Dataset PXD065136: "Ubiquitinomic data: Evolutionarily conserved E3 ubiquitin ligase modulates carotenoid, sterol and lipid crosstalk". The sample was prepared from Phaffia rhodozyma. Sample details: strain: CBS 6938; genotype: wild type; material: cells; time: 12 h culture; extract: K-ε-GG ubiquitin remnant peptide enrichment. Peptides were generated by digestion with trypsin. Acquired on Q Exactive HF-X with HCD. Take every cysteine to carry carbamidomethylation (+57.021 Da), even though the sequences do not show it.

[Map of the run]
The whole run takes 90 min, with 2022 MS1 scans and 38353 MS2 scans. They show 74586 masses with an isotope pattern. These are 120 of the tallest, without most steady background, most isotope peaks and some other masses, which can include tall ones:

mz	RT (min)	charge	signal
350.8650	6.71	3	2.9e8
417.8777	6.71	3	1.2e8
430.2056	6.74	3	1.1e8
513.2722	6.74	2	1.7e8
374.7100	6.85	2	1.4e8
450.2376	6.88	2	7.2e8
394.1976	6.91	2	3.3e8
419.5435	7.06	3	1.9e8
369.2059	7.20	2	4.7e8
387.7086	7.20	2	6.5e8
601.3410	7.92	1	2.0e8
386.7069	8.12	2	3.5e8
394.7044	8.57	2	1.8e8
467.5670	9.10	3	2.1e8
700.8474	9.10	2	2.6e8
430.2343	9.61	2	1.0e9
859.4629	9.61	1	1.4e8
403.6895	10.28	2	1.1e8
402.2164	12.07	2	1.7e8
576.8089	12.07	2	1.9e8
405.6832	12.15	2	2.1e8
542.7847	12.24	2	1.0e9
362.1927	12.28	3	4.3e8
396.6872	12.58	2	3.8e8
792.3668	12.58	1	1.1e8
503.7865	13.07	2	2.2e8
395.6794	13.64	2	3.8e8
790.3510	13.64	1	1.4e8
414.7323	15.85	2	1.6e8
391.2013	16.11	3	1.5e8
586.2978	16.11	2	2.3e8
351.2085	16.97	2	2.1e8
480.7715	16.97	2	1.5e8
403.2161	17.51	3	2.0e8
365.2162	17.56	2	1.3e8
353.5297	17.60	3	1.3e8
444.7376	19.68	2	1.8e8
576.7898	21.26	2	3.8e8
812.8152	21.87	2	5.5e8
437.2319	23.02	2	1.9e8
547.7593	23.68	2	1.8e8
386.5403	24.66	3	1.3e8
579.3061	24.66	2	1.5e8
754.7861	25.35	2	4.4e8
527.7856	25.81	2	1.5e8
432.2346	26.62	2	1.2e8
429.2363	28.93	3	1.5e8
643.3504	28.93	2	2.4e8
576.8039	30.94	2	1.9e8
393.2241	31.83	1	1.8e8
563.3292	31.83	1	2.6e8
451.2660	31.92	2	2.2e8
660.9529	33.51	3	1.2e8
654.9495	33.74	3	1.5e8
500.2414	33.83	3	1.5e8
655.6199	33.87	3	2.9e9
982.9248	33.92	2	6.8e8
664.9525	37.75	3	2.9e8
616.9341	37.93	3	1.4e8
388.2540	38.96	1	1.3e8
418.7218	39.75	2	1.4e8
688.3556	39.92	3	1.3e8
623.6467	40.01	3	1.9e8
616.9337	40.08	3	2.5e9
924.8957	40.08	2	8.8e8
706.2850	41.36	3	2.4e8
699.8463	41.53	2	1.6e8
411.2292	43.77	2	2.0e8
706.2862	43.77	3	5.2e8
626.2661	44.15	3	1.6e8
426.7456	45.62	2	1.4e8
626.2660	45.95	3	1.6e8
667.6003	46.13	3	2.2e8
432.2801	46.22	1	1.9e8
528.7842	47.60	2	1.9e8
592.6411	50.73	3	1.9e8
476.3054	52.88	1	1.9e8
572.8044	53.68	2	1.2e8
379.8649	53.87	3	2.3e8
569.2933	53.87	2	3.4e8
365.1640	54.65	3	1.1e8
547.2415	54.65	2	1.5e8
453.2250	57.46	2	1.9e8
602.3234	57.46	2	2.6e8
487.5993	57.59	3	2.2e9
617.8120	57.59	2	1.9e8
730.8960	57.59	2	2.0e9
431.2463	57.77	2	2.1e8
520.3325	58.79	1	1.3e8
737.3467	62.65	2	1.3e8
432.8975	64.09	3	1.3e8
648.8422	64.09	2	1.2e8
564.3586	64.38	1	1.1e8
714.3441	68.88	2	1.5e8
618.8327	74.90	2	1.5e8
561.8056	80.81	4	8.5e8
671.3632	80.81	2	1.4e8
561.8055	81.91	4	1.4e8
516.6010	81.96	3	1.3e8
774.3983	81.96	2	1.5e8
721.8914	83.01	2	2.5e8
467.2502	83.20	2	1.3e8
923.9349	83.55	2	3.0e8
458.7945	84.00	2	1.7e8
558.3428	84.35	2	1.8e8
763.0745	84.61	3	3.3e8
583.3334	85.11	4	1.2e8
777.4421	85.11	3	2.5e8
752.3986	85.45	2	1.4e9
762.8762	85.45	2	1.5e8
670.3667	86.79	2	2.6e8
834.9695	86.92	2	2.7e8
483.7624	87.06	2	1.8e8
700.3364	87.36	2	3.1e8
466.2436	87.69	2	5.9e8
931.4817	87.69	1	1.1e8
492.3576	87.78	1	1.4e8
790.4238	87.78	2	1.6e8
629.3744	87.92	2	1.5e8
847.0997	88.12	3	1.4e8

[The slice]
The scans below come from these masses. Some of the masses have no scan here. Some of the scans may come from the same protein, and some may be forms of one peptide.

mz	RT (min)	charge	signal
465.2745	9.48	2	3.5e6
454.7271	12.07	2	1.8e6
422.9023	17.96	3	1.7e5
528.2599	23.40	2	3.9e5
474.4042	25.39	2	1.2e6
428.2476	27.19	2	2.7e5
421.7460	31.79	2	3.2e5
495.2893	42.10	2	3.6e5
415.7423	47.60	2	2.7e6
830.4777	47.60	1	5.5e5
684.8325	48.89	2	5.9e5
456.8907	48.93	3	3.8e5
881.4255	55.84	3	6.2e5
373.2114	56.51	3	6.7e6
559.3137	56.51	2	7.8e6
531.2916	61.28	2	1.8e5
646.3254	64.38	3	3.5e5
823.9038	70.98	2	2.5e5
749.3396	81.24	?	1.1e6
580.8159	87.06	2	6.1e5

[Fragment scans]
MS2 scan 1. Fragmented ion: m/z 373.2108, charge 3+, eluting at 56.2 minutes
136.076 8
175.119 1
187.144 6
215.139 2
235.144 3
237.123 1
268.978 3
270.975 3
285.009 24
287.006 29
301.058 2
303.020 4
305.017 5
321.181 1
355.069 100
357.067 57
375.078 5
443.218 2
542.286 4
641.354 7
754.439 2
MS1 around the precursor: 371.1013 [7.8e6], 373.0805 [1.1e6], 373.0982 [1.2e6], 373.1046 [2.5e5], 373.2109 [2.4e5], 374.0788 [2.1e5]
Identified fragments: 136.076 = imm Y | 175.119 = y_1 | 235.144 = a_2 | 321.181 = y_5²⁺ | 443.218 = y_3 | 542.286 = y_4 | 641.354 = y_5 | 754.439 = y_6
Rank 1: VYTIVVHMR
Posterior probability: 90%
Protein: Dimeric alpha-beta barrel (A0A0F7SGM0, Phaffia rhodozyma)

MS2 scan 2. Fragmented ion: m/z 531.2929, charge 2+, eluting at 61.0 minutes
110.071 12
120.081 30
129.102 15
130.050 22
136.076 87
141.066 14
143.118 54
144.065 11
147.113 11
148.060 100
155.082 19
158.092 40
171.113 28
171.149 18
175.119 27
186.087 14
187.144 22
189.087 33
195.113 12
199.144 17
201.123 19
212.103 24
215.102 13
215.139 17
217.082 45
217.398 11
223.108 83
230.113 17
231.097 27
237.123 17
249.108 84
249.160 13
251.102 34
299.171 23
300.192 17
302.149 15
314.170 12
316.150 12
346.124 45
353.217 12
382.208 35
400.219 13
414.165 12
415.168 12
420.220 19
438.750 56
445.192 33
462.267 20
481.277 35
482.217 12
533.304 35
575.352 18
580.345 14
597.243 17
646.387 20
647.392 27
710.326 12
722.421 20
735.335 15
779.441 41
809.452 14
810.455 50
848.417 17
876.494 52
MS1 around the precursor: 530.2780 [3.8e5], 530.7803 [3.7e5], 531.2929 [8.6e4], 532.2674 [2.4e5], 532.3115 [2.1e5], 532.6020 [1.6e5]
Identified fragments: 120.081 = imm F | 158.092 = a_2 | 175.119 = y_1 | 186.087 = b_2 | 438.750 = y_8²⁺ | 462.267 = y_4 | 575.352 = y_5 | 722.421 = y_6 | 779.441 = y_7 | 876.494 = y_8
Rank 1: NAPGFLTSVR
Posterior probability: 99%
Protein: Uncharacterized protein (A0A0F7SFL3, Phaffia rhodozyma)
Probable co-eluting peptide: SYYLLTSGR, 2+, precursor 530.28. Ions: 251.102 = b_2 | 414.165 = b_3 | 420.220 = y_4 | 533.304 = y_5 | 646.387 = y_6 | 809.452 = y_7

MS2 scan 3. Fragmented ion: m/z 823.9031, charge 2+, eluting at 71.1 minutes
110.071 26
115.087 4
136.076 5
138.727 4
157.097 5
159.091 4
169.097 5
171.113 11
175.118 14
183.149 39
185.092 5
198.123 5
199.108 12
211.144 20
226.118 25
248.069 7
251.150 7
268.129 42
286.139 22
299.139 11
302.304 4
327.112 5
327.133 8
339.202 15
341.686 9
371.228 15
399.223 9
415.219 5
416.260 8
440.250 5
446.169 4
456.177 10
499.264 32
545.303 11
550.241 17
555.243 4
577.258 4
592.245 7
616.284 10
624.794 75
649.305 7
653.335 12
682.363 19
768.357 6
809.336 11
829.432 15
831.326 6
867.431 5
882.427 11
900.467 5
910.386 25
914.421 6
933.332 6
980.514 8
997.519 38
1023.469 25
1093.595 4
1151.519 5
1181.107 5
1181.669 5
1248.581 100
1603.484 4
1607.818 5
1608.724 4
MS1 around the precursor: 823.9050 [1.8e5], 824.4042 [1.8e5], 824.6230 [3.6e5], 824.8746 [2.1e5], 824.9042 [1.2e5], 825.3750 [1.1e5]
Identified fragments: 157.097 = internal VG | 175.118 = y_1 | 183.149 = internal PI-CO | 185.092 = internal SP | 198.123 = internal PQ-CO | 211.144 = internal PI | 226.118 = internal PQ | 268.129 = b_3-H2O | 286.139 = b_3 | 339.202 = internal IPQ | 371.228 = a_4 | 399.223 = b_4 | 440.250 = internal PQLT | 550.241 = y_5 | 616.284 = y_11-NH3²⁺ | 624.794 = y_11²⁺ | 649.305 = y_6 | 809.336 = y_7 | 910.386 = y_8 | 1023.469 = y_9 | 1151.519 = y_10 | 1248.581 = y_11
Rank 1: TSPIPQLTCVGSACR
Posterior probability: 98%
Protein: Store-operated calcium entry-associated regulatory factor (A0A0F7SUA0, Phaffia rhodozyma)

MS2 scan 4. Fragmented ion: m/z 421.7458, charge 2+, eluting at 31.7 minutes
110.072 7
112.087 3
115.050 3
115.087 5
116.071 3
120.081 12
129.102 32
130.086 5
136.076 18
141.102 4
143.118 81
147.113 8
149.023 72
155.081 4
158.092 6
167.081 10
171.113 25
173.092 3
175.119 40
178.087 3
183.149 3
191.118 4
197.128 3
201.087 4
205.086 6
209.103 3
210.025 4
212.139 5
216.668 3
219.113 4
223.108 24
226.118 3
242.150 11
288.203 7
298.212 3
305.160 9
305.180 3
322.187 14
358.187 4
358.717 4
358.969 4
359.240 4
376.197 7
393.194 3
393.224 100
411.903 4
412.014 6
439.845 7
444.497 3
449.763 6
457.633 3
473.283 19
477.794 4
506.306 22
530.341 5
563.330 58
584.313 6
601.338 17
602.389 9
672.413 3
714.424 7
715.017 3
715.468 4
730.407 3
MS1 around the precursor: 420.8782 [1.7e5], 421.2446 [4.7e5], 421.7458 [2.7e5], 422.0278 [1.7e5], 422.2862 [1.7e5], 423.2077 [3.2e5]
Identified fragments: 112.087 = imm R-NH3 | 158.092 = y_1-NH3 | 175.119 = y_1 | 242.150 = b_3 | 288.203 = y_2 | 359.240 = y_3 | 473.283 = y_4 | 584.313 = y_5-NH3 | 601.338 = y_5 | 714.424 = y_6
Rank 1: GALQNAIR
Posterior probability: 99%
Protein: Uncharacterized protein (A0A0F7SS66, Phaffia rhodozyma)

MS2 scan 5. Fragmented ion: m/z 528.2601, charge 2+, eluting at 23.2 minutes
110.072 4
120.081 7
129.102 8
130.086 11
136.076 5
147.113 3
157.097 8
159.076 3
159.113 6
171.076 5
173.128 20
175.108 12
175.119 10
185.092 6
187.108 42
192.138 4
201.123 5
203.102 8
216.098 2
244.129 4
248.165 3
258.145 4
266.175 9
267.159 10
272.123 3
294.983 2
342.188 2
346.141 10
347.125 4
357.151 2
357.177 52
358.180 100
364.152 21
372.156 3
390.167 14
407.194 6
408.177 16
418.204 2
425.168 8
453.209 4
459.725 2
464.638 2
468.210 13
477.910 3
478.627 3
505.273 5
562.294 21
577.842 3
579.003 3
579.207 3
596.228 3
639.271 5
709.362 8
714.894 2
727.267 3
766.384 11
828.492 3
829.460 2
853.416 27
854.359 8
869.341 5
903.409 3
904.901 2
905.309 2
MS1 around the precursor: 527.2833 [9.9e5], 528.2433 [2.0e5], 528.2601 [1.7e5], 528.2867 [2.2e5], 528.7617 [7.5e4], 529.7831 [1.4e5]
Identified fragments: 120.081 = imm F | 175.108 = a_2 | 175.119 = y_1 | 185.092 = b_2-H2O | 203.102 = b_2 | 272.123 = b_3-H2O | 418.204 = y_9-H2O²⁺ | 505.273 = y_5 | 562.294 = y_6 | 709.362 = y_7 | 766.384 = y_8 | 853.416 = y_9
Rank 1: TTSGFGGSSVR
Posterior probability: 98%
Protein: Store-operated calcium entry-associated regulatory factor (A0A0F7SUA0, Phaffia rhodozyma)

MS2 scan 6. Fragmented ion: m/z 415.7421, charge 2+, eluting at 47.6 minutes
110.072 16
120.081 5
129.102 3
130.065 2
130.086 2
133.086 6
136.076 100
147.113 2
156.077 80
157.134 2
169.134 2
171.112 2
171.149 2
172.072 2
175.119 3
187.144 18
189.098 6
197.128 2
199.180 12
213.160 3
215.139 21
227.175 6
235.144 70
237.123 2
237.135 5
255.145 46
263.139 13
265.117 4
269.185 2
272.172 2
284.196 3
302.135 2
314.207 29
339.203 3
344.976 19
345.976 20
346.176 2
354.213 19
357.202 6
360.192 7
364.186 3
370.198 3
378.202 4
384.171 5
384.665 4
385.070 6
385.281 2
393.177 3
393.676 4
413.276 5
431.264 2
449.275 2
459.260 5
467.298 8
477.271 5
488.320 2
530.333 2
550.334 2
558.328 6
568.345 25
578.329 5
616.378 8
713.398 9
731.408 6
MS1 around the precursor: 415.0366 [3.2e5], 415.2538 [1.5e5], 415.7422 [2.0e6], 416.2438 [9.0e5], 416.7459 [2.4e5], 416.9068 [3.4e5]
Relative to scan 1, this peptide measures about 287.14 Da lighter. Shifted by that mass: scan 1's y_3 to 156.077 (y_1 here), y_4 to 255.145 (y_2 here), y_5 to 354.213 (y_3 here), y_6 to 467.298 (y_4 here).
Identified fragments: 110.072 = imm H | 136.076 = imm Y | 156.077 = y_1 | 187.144 = internal TI-CO | 197.128 = internal TI-H2O | 213.160 = internal IV | 215.139 = internal TI | 235.144 = a_2 | 237.123 = internal YT-CO | 237.135 = y_2-H2O | 255.145 = y_2 | 263.139 = b_2 | 265.117 = internal YT | 314.207 = internal TIV | 346.176 = b_3-H2O | 354.213 = y_3 | 357.202 = y_6-H2O²⁺ | 360.192 = internal YTI-H2O | 364.186 = b_3 | 378.202 = internal YTI | 413.276 = internal TIVV | 449.275 = a_4 | 459.260 = b_4-H2O | 467.298 = y_4 | 477.271 = b_4 | 550.334 = y_5-H2O | 558.328 = b_5-H2O | 568.345 = y_5 | 713.398 = y_6-H2O | 731.408 = y_6
Rank 1: VYTIVVH
Posterior probability: 99%
Protein: Dimeric alpha-beta barrel (A0A0F7SGM0, Phaffia rhodozyma)

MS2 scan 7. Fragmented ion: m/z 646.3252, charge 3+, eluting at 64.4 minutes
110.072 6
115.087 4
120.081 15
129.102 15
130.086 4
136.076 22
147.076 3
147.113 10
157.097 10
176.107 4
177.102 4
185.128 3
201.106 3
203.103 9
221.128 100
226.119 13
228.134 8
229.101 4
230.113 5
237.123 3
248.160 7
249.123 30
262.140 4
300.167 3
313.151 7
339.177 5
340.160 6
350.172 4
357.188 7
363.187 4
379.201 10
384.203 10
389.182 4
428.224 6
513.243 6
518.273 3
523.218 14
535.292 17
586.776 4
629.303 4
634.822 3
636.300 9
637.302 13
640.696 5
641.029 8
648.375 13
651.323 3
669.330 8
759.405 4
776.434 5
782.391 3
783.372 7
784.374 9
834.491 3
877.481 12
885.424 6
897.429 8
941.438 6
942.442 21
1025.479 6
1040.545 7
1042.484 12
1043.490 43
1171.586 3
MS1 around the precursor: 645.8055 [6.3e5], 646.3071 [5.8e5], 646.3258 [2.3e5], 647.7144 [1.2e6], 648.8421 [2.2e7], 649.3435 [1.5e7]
Identified fragments: 129.102 = y_1-H2O | 130.086 = y_1-NH3 | 136.076 = imm Y | 147.113 = y_1 | 248.160 = y_2 | 313.151 = internal PQS | 339.177 = b_2-H2O | 340.160 = b_2-NH3 | 357.188 = b_2 | 379.201 = y_3 | 389.182 = internal GVMT | 535.292 = y_5 | 634.822 = y_11²⁺ | 636.300 = b_10-H2O²⁺ | 648.375 = y_6 | 651.323 = b_5-H2O | 669.330 = b_5 | 759.405 = y_7-NH3 | 776.434 = y_7 | 877.481 = y_8 | 897.429 = b_7 | 1040.545 = y_9 | 1042.484 = b_8-H2O | 1171.586 = y_10
Rank 1: K[GG]NPQSPMYTQLGVMTK
Posterior probability: 99%
Protein: Ribosome biogenesis protein NSA2 homolog (A0A0F7SFP4, Phaffia rhodozyma)
Probable co-eluting peptide: TFTGTFICTDK, 2+, precursor 645.81. Ions: 249.123 = b_2 | 262.140 = y_2 | 350.172 = b_3 | 363.187 = y_3 | 523.218 = y_4 | 783.372 = y_6 | 941.438 = y_8

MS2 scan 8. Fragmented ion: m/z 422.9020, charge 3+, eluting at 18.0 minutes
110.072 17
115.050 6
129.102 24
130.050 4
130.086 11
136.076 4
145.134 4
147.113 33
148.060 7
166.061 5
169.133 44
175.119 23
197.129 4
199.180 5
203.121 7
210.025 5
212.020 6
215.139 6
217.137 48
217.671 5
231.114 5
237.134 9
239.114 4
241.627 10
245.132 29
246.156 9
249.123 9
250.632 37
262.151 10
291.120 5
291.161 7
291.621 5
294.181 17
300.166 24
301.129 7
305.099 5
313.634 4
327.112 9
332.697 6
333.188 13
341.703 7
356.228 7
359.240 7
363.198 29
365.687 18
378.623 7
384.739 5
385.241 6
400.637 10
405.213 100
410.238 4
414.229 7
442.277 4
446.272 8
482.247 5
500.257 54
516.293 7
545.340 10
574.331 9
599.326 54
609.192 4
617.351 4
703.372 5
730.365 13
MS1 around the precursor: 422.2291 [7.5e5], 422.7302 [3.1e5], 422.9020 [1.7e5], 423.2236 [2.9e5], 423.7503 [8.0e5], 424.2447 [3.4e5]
Identified fragments: nothing assigned
Rank 1: unidentified

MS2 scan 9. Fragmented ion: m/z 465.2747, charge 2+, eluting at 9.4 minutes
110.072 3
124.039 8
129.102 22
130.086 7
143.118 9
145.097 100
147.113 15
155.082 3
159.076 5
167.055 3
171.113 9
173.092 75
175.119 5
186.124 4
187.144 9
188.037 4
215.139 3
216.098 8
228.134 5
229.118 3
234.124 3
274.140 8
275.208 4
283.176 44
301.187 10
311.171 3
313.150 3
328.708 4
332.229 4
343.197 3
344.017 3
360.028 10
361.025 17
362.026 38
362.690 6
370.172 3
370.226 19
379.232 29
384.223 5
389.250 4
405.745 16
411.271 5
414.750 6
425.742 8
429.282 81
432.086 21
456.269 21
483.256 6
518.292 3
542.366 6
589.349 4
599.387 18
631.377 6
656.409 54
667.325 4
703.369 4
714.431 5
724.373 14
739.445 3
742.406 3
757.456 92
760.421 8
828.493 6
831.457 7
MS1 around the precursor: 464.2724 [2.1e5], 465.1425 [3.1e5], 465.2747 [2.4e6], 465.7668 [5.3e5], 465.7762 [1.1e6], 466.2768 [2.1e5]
Identified fragments: 129.102 = y_1-H2O | 130.086 = y_1-NH3 | 143.118 = internal GL-CO | 145.097 = a_2 | 147.113 = y_1 | 155.082 = b_2-H2O | 159.076 = internal TG | 171.113 = internal GL | 173.092 = b_2 | 186.124 = internal GK | 216.098 = internal TGG | 228.134 = internal GGL | 274.140 = b_3 | 275.208 = y_2 | 283.176 = internal PGK | 313.150 = b_4-H2O | 328.708 = y_7²⁺ | 332.229 = y_3 | 370.172 = b_5-H2O | 370.226 = y_8-H2O²⁺ | 379.232 = y_8²⁺ | 405.745 = y_9-H2O²⁺ | 411.271 = y_4-H2O | 414.750 = y_9²⁺ | 429.282 = y_4 | 456.269 = precursor-H2O²⁺ | 483.256 = b_6-H2O | 542.366 = y_5 | 599.387 = y_6 | 656.409 = y_7 | 739.445 = y_8-H2O | 757.456 = y_8 | 828.493 = y_9
Rank 1: TATGGLPGKK
Posterior probability: 99%
Protein: Uncharacterized protein (A0A0F7SFL3, Phaffia rhodozyma)

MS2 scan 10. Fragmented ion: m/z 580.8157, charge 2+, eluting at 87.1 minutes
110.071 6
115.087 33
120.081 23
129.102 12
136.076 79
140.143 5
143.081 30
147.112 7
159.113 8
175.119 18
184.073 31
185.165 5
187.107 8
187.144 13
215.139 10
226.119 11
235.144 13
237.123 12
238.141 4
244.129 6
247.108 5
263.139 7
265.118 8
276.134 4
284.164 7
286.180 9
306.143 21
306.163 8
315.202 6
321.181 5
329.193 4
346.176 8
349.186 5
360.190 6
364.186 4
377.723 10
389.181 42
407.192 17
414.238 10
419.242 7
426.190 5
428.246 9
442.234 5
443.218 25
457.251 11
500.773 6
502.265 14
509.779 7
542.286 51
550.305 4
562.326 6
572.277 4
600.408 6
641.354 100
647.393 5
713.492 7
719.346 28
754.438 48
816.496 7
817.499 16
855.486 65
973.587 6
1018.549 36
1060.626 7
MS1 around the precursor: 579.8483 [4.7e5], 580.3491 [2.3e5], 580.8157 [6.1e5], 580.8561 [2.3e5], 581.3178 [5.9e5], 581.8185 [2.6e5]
Compared with scan 1, the neutral mass is about 43.01 Da heavier. Recurring here: scan 1's y_1, y_3, y_4, y_5, y_5²⁺ and y_6.
Identified fragments: 110.071 = imm H | 115.087 = a_1 | 136.076 = imm Y | 143.081 = b_1 | 175.119 = y_1 | 187.144 = internal TI-CO | 215.139 = internal TI | 237.123 = internal YT-CO | 247.108 = internal YT-H2O | 265.118 = internal YT | 306.143 = b_2 | 321.181 = y_5²⁺ | 377.723 = y_6²⁺ | 389.181 = b_3-H2O | 407.192 = b_3 | 426.190 = y_3-NH3 | 443.218 = y_3 | 500.773 = y_8-H2O²⁺ | 502.265 = b_4-H2O | 509.779 = y_8²⁺ | 542.286 = y_4 | 641.354 = y_5 | 754.438 = y_6 | 1018.549 = y_8
Rank 1: [Carbamyl]-VYTIVVHMR
Posterior probability: 85%
Protein: Dimeric alpha-beta barrel (A0A0F7SGM0, Phaffia rhodozyma)

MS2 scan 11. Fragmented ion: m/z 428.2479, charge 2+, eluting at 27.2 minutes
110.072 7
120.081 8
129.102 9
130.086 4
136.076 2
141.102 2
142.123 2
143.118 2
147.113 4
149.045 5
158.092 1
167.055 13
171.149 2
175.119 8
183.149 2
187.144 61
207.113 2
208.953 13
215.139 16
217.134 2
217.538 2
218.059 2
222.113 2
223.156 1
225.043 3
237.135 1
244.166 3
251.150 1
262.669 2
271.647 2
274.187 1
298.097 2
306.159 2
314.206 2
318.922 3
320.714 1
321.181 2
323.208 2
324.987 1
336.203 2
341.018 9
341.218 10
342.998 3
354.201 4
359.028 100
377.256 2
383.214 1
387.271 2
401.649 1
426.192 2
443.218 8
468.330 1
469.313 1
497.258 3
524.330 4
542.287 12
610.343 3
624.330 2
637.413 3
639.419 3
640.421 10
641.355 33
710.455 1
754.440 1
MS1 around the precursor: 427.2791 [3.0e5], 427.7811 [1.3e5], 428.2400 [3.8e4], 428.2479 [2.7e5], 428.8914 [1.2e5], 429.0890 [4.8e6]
Relative to scan 1, this peptide measures about 262.13 Da lighter. The peaks in common include that scan's y_1, y_3, y_4, y_5, y_5²⁺ and y_6.
Identified fragments: 110.072 = imm H | 158.092 = y_1-NH3 | 175.119 = y_1 | 187.144 = a_2 | 215.139 = b_2 | 271.647 = y_4²⁺ | 306.159 = y_2 | 314.206 = b_3 | 321.181 = y_5²⁺ | 336.203 = internal VVH | 426.192 = y_3-NH3 | 443.218 = y_3 | 542.287 = y_4 | 624.330 = y_5-NH3 | 641.355 = y_5 | 754.440 = y_6
Rank 1: TIVVHMR
Posterior probability: 99%
Protein: Dimeric alpha-beta barrel (A0A0F7SGM0, Phaffia rhodozyma)

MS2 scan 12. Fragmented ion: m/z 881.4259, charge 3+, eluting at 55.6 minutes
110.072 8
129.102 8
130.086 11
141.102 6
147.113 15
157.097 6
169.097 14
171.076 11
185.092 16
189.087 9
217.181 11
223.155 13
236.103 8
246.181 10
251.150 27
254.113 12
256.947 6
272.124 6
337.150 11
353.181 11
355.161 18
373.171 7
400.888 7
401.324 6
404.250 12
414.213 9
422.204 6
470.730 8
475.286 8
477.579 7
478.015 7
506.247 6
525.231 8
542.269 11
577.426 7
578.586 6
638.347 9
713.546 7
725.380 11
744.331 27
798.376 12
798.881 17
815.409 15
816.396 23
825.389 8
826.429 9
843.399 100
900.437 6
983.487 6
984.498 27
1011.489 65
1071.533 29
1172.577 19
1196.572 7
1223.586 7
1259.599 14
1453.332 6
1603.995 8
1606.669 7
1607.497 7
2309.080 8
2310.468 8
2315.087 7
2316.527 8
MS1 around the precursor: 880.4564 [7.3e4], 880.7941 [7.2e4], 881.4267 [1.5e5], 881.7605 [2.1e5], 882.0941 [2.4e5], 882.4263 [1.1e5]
Identified fragments: 110.072 = imm H | 129.102 = y_1-H2O | 130.086 = y_1-NH3 | 141.102 = internal PA-CO | 147.113 = y_1 | 157.097 = internal PS-CO | 169.097 = internal PA | 171.076 = internal ST-H2O | 185.092 = internal PS | 189.087 = internal ST | 223.155 = a_2 | 246.181 = y_2 | 251.150 = b_2 | 254.113 = internal PSS-H2O | 272.124 = internal PSS | 353.181 = internal PAPS | 373.171 = internal PSST | 404.250 = y_4 | 414.213 = b_3 | 422.204 = b_7²⁺ | 470.730 = b_8²⁺ | 475.286 = y_5 | 506.247 = b_9²⁺ | 542.269 = b_4 | 638.347 = y_6 | 725.380 = y_7 | 744.331 = b_6 | 815.409 = a_7 | 816.396 = y_17²⁺ | 825.389 = b_7-H2O | 826.429 = y_8 | 843.399 = b_7 | 900.437 = y_19²⁺ | 983.487 = a_9 | 984.498 = y_10 | 1011.489 = b_9 | 1071.533 = y_11 | 1172.577 = y_12 | 1196.572 = y_24²⁺ | 1259.599 = y_13
Rank 1: HLYQSDVPAPSSTSTSTGTSYASAVK
Posterior probability: 99%
Protein: Uncharacterized protein (A0A0F7SFL3, Phaffia rhodozyma)

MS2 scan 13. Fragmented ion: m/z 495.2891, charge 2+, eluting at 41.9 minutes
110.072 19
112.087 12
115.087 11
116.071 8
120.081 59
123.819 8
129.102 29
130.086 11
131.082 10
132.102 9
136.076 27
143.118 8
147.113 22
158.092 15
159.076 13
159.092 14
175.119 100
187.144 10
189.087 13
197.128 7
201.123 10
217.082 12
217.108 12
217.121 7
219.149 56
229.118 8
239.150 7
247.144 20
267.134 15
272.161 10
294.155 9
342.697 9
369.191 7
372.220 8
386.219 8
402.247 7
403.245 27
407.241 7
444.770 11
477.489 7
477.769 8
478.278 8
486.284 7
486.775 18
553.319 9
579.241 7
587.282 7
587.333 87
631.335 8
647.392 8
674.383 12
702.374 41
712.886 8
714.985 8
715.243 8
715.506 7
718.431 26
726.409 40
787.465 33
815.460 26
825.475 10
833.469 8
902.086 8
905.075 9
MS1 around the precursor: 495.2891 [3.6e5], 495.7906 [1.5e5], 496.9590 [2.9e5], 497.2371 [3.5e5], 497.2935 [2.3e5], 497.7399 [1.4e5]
Identified fragments: 112.087 = imm R-NH3 | 120.081 = imm F | 158.092 = y_1-NH3 | 175.119 = y_1 | 219.149 = a_2 | 247.144 = b_2 | 372.220 = y_6²⁺ | 386.219 = b_3-NH3 | 403.245 = b_3 | 486.284 = precursor-H2O²⁺ | 486.775 = precursor-NH3²⁺ | 587.333 = y_5 | 631.335 = b_5 | 674.383 = a_6 | 702.374 = b_6 | 726.409 = y_6-NH3 | 787.465 = a_7 | 815.460 = b_7 | 825.475 = y_7-NH3
Rank 1: FVRPMALR
Posterior probability: 85%
Protein: Ribosome biogenesis protein NSA2 homolog (A0A0F7SFP4, Phaffia rhodozyma)

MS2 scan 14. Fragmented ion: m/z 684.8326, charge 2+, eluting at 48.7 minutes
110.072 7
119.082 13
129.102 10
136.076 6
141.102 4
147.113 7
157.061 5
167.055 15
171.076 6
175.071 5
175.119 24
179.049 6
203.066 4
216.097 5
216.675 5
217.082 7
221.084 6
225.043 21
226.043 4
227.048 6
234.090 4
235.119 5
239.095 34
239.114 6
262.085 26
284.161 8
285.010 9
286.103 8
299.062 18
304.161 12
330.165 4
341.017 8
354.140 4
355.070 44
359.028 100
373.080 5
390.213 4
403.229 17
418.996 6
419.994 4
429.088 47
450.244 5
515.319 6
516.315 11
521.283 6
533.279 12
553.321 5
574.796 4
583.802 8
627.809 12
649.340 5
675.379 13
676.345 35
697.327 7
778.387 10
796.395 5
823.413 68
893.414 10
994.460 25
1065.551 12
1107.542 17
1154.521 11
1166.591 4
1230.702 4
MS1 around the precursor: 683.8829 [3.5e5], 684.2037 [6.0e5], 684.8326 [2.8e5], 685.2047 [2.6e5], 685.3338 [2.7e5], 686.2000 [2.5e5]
Identified fragments: 175.071 = a_2 | 175.119 = y_1 | 203.066 = b_2 | 286.103 = b_3-H2O | 304.161 = y_2 | 330.165 = y_5-NH3²⁺ | 403.229 = y_3 | 516.315 = y_4 | 533.279 = y_7²⁺ | 574.796 = y_8-H2O²⁺ | 583.802 = y_8²⁺ | 676.345 = y_5 | 823.413 = y_6 | 1065.551 = y_7 | 1166.591 = y_8
Rank 1: DSTK[GG]FCIVER
Posterior probability: 99%
Protein: Dimeric alpha-beta barrel (A0A0F7SGM0, Phaffia rhodozyma)

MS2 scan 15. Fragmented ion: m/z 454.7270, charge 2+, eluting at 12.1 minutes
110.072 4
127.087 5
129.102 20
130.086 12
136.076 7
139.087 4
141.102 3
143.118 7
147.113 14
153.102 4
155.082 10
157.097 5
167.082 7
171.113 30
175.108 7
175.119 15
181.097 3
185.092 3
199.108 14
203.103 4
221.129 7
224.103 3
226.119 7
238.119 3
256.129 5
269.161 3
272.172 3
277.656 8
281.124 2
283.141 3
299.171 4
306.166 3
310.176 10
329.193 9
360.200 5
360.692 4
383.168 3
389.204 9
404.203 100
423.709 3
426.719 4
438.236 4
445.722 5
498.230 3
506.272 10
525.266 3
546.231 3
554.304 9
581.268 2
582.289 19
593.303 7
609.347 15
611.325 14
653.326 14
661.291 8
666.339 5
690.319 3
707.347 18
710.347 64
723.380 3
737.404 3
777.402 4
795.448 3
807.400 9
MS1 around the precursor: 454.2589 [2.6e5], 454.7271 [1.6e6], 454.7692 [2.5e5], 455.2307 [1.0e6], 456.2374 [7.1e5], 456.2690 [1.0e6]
Identified fragments: 127.087 = internal PG-CO | 129.102 = y_1-H2O | 130.086 = y_1-NH3 | 136.076 = imm Y | 147.113 = y_1 | 155.082 = internal PG | 171.113 = a_2 | 181.097 = b_2-H2O | 199.108 = b_2 | 226.119 = internal PGA | 238.119 = b_3-H2O | 256.129 = b_3 | 283.141 = internal PGAG | 310.176 = y_2 | 404.203 = y_9²⁺ | 438.236 = y_4 | 445.722 = precursor-H2O²⁺ | 525.266 = y_5 | 581.268 = b_8-H2O | 582.289 = y_6 | 653.326 = y_7 | 710.347 = y_8 | 807.400 = y_9
Rank 1: TPGAGSGAYK
Posterior probability: 99%
Protein: Uncharacterized protein (A0A0F7SS66, Phaffia rhodozyma)

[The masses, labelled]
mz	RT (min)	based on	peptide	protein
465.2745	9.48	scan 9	TATGGLPGKK	Uncharacterized protein (A0A0F7SFL3)
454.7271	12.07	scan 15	TPGAGSGAYK	Uncharacterized protein (A0A0F7SS66)
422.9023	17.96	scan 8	unlabelled	-
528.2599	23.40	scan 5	TTSGFGGSSVR	Store-operated calcium entry-associated regulatory factor (A0A0F7SUA0)
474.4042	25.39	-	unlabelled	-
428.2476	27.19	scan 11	TIVVHMR	Dimeric alpha-beta barrel (A0A0F7SGM0)
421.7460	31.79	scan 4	GALQNAIR	Uncharacterized protein (A0A0F7SS66)
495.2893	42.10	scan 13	FVRPMALR	Ribosome biogenesis protein NSA2 homolog (A0A0F7SFP4)
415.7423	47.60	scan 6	VYTIVVH	Dimeric alpha-beta barrel (A0A0F7SGM0)
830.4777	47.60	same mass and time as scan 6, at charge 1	VYTIVVH	Dimeric alpha-beta barrel (A0A0F7SGM0)
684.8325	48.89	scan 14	DSTK[GG]FCIVER	Dimeric alpha-beta barrel (A0A0F7SGM0)
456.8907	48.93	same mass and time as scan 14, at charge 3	DSTK[GG]FCIVER	Dimeric alpha-beta barrel (A0A0F7SGM0)
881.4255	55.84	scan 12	HLYQSDVPAPSSTSTSTGTSYASAVK	Uncharacterized protein (A0A0F7SFL3)
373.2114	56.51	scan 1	VYTIVVHMR	Dimeric alpha-beta barrel (A0A0F7SGM0)
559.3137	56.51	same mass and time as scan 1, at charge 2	VYTIVVHMR	Dimeric alpha-beta barrel (A0A0F7SGM0)
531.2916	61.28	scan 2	NAPGFLTSVR	Uncharacterized protein (A0A0F7SFL3)
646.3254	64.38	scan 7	K[GG]NPQSPMYTQLGVMTK	Ribosome biogenesis protein NSA2 homolog (A0A0F7SFP4)
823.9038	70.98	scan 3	TSPIPQLTCVGSACR	Store-operated calcium entry-associated regulatory factor (A0A0F7SUA0)
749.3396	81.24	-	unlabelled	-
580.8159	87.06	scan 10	[Carbamyl]-VYTIVVHMR	Dimeric alpha-beta barrel (A0A0F7SGM0)

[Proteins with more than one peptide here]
- Scans 1, 6, 10, 11 and 14: 4 peptides of Dimeric alpha-beta barrel (A0A0F7SGM0, Phaffia rhodozyma). These scans cover residues 2-10 and 47-56 of its 95 residues.
- Scans 2, 9 and 12: 3 peptides of Uncharacterized protein (A0A0F7SFL3, Phaffia rhodozyma). These scans cover residues 54-63, 83-108 and 128-137 of its 143 residues.
- Scans 3 and 5: 2 peptides of Store-operated calcium entry-associated regulatory factor (A0A0F7SUA0, Phaffia rhodozyma). These scans cover residues 49-63 and 327-337 of its 337 residues.
- Scans 4 and 15: 2 peptides of Uncharacterized protein (A0A0F7SS66, Phaffia rhodozyma). These scans cover residues 247-256 and 587-594 of its 596 residues.
- Scans 7 and 13: 2 peptides of Ribosome biogenesis protein NSA2 homolog (A0A0F7SFP4, Phaffia rhodozyma). These scans cover residues 153-160 and 184-199 of its 243 residues.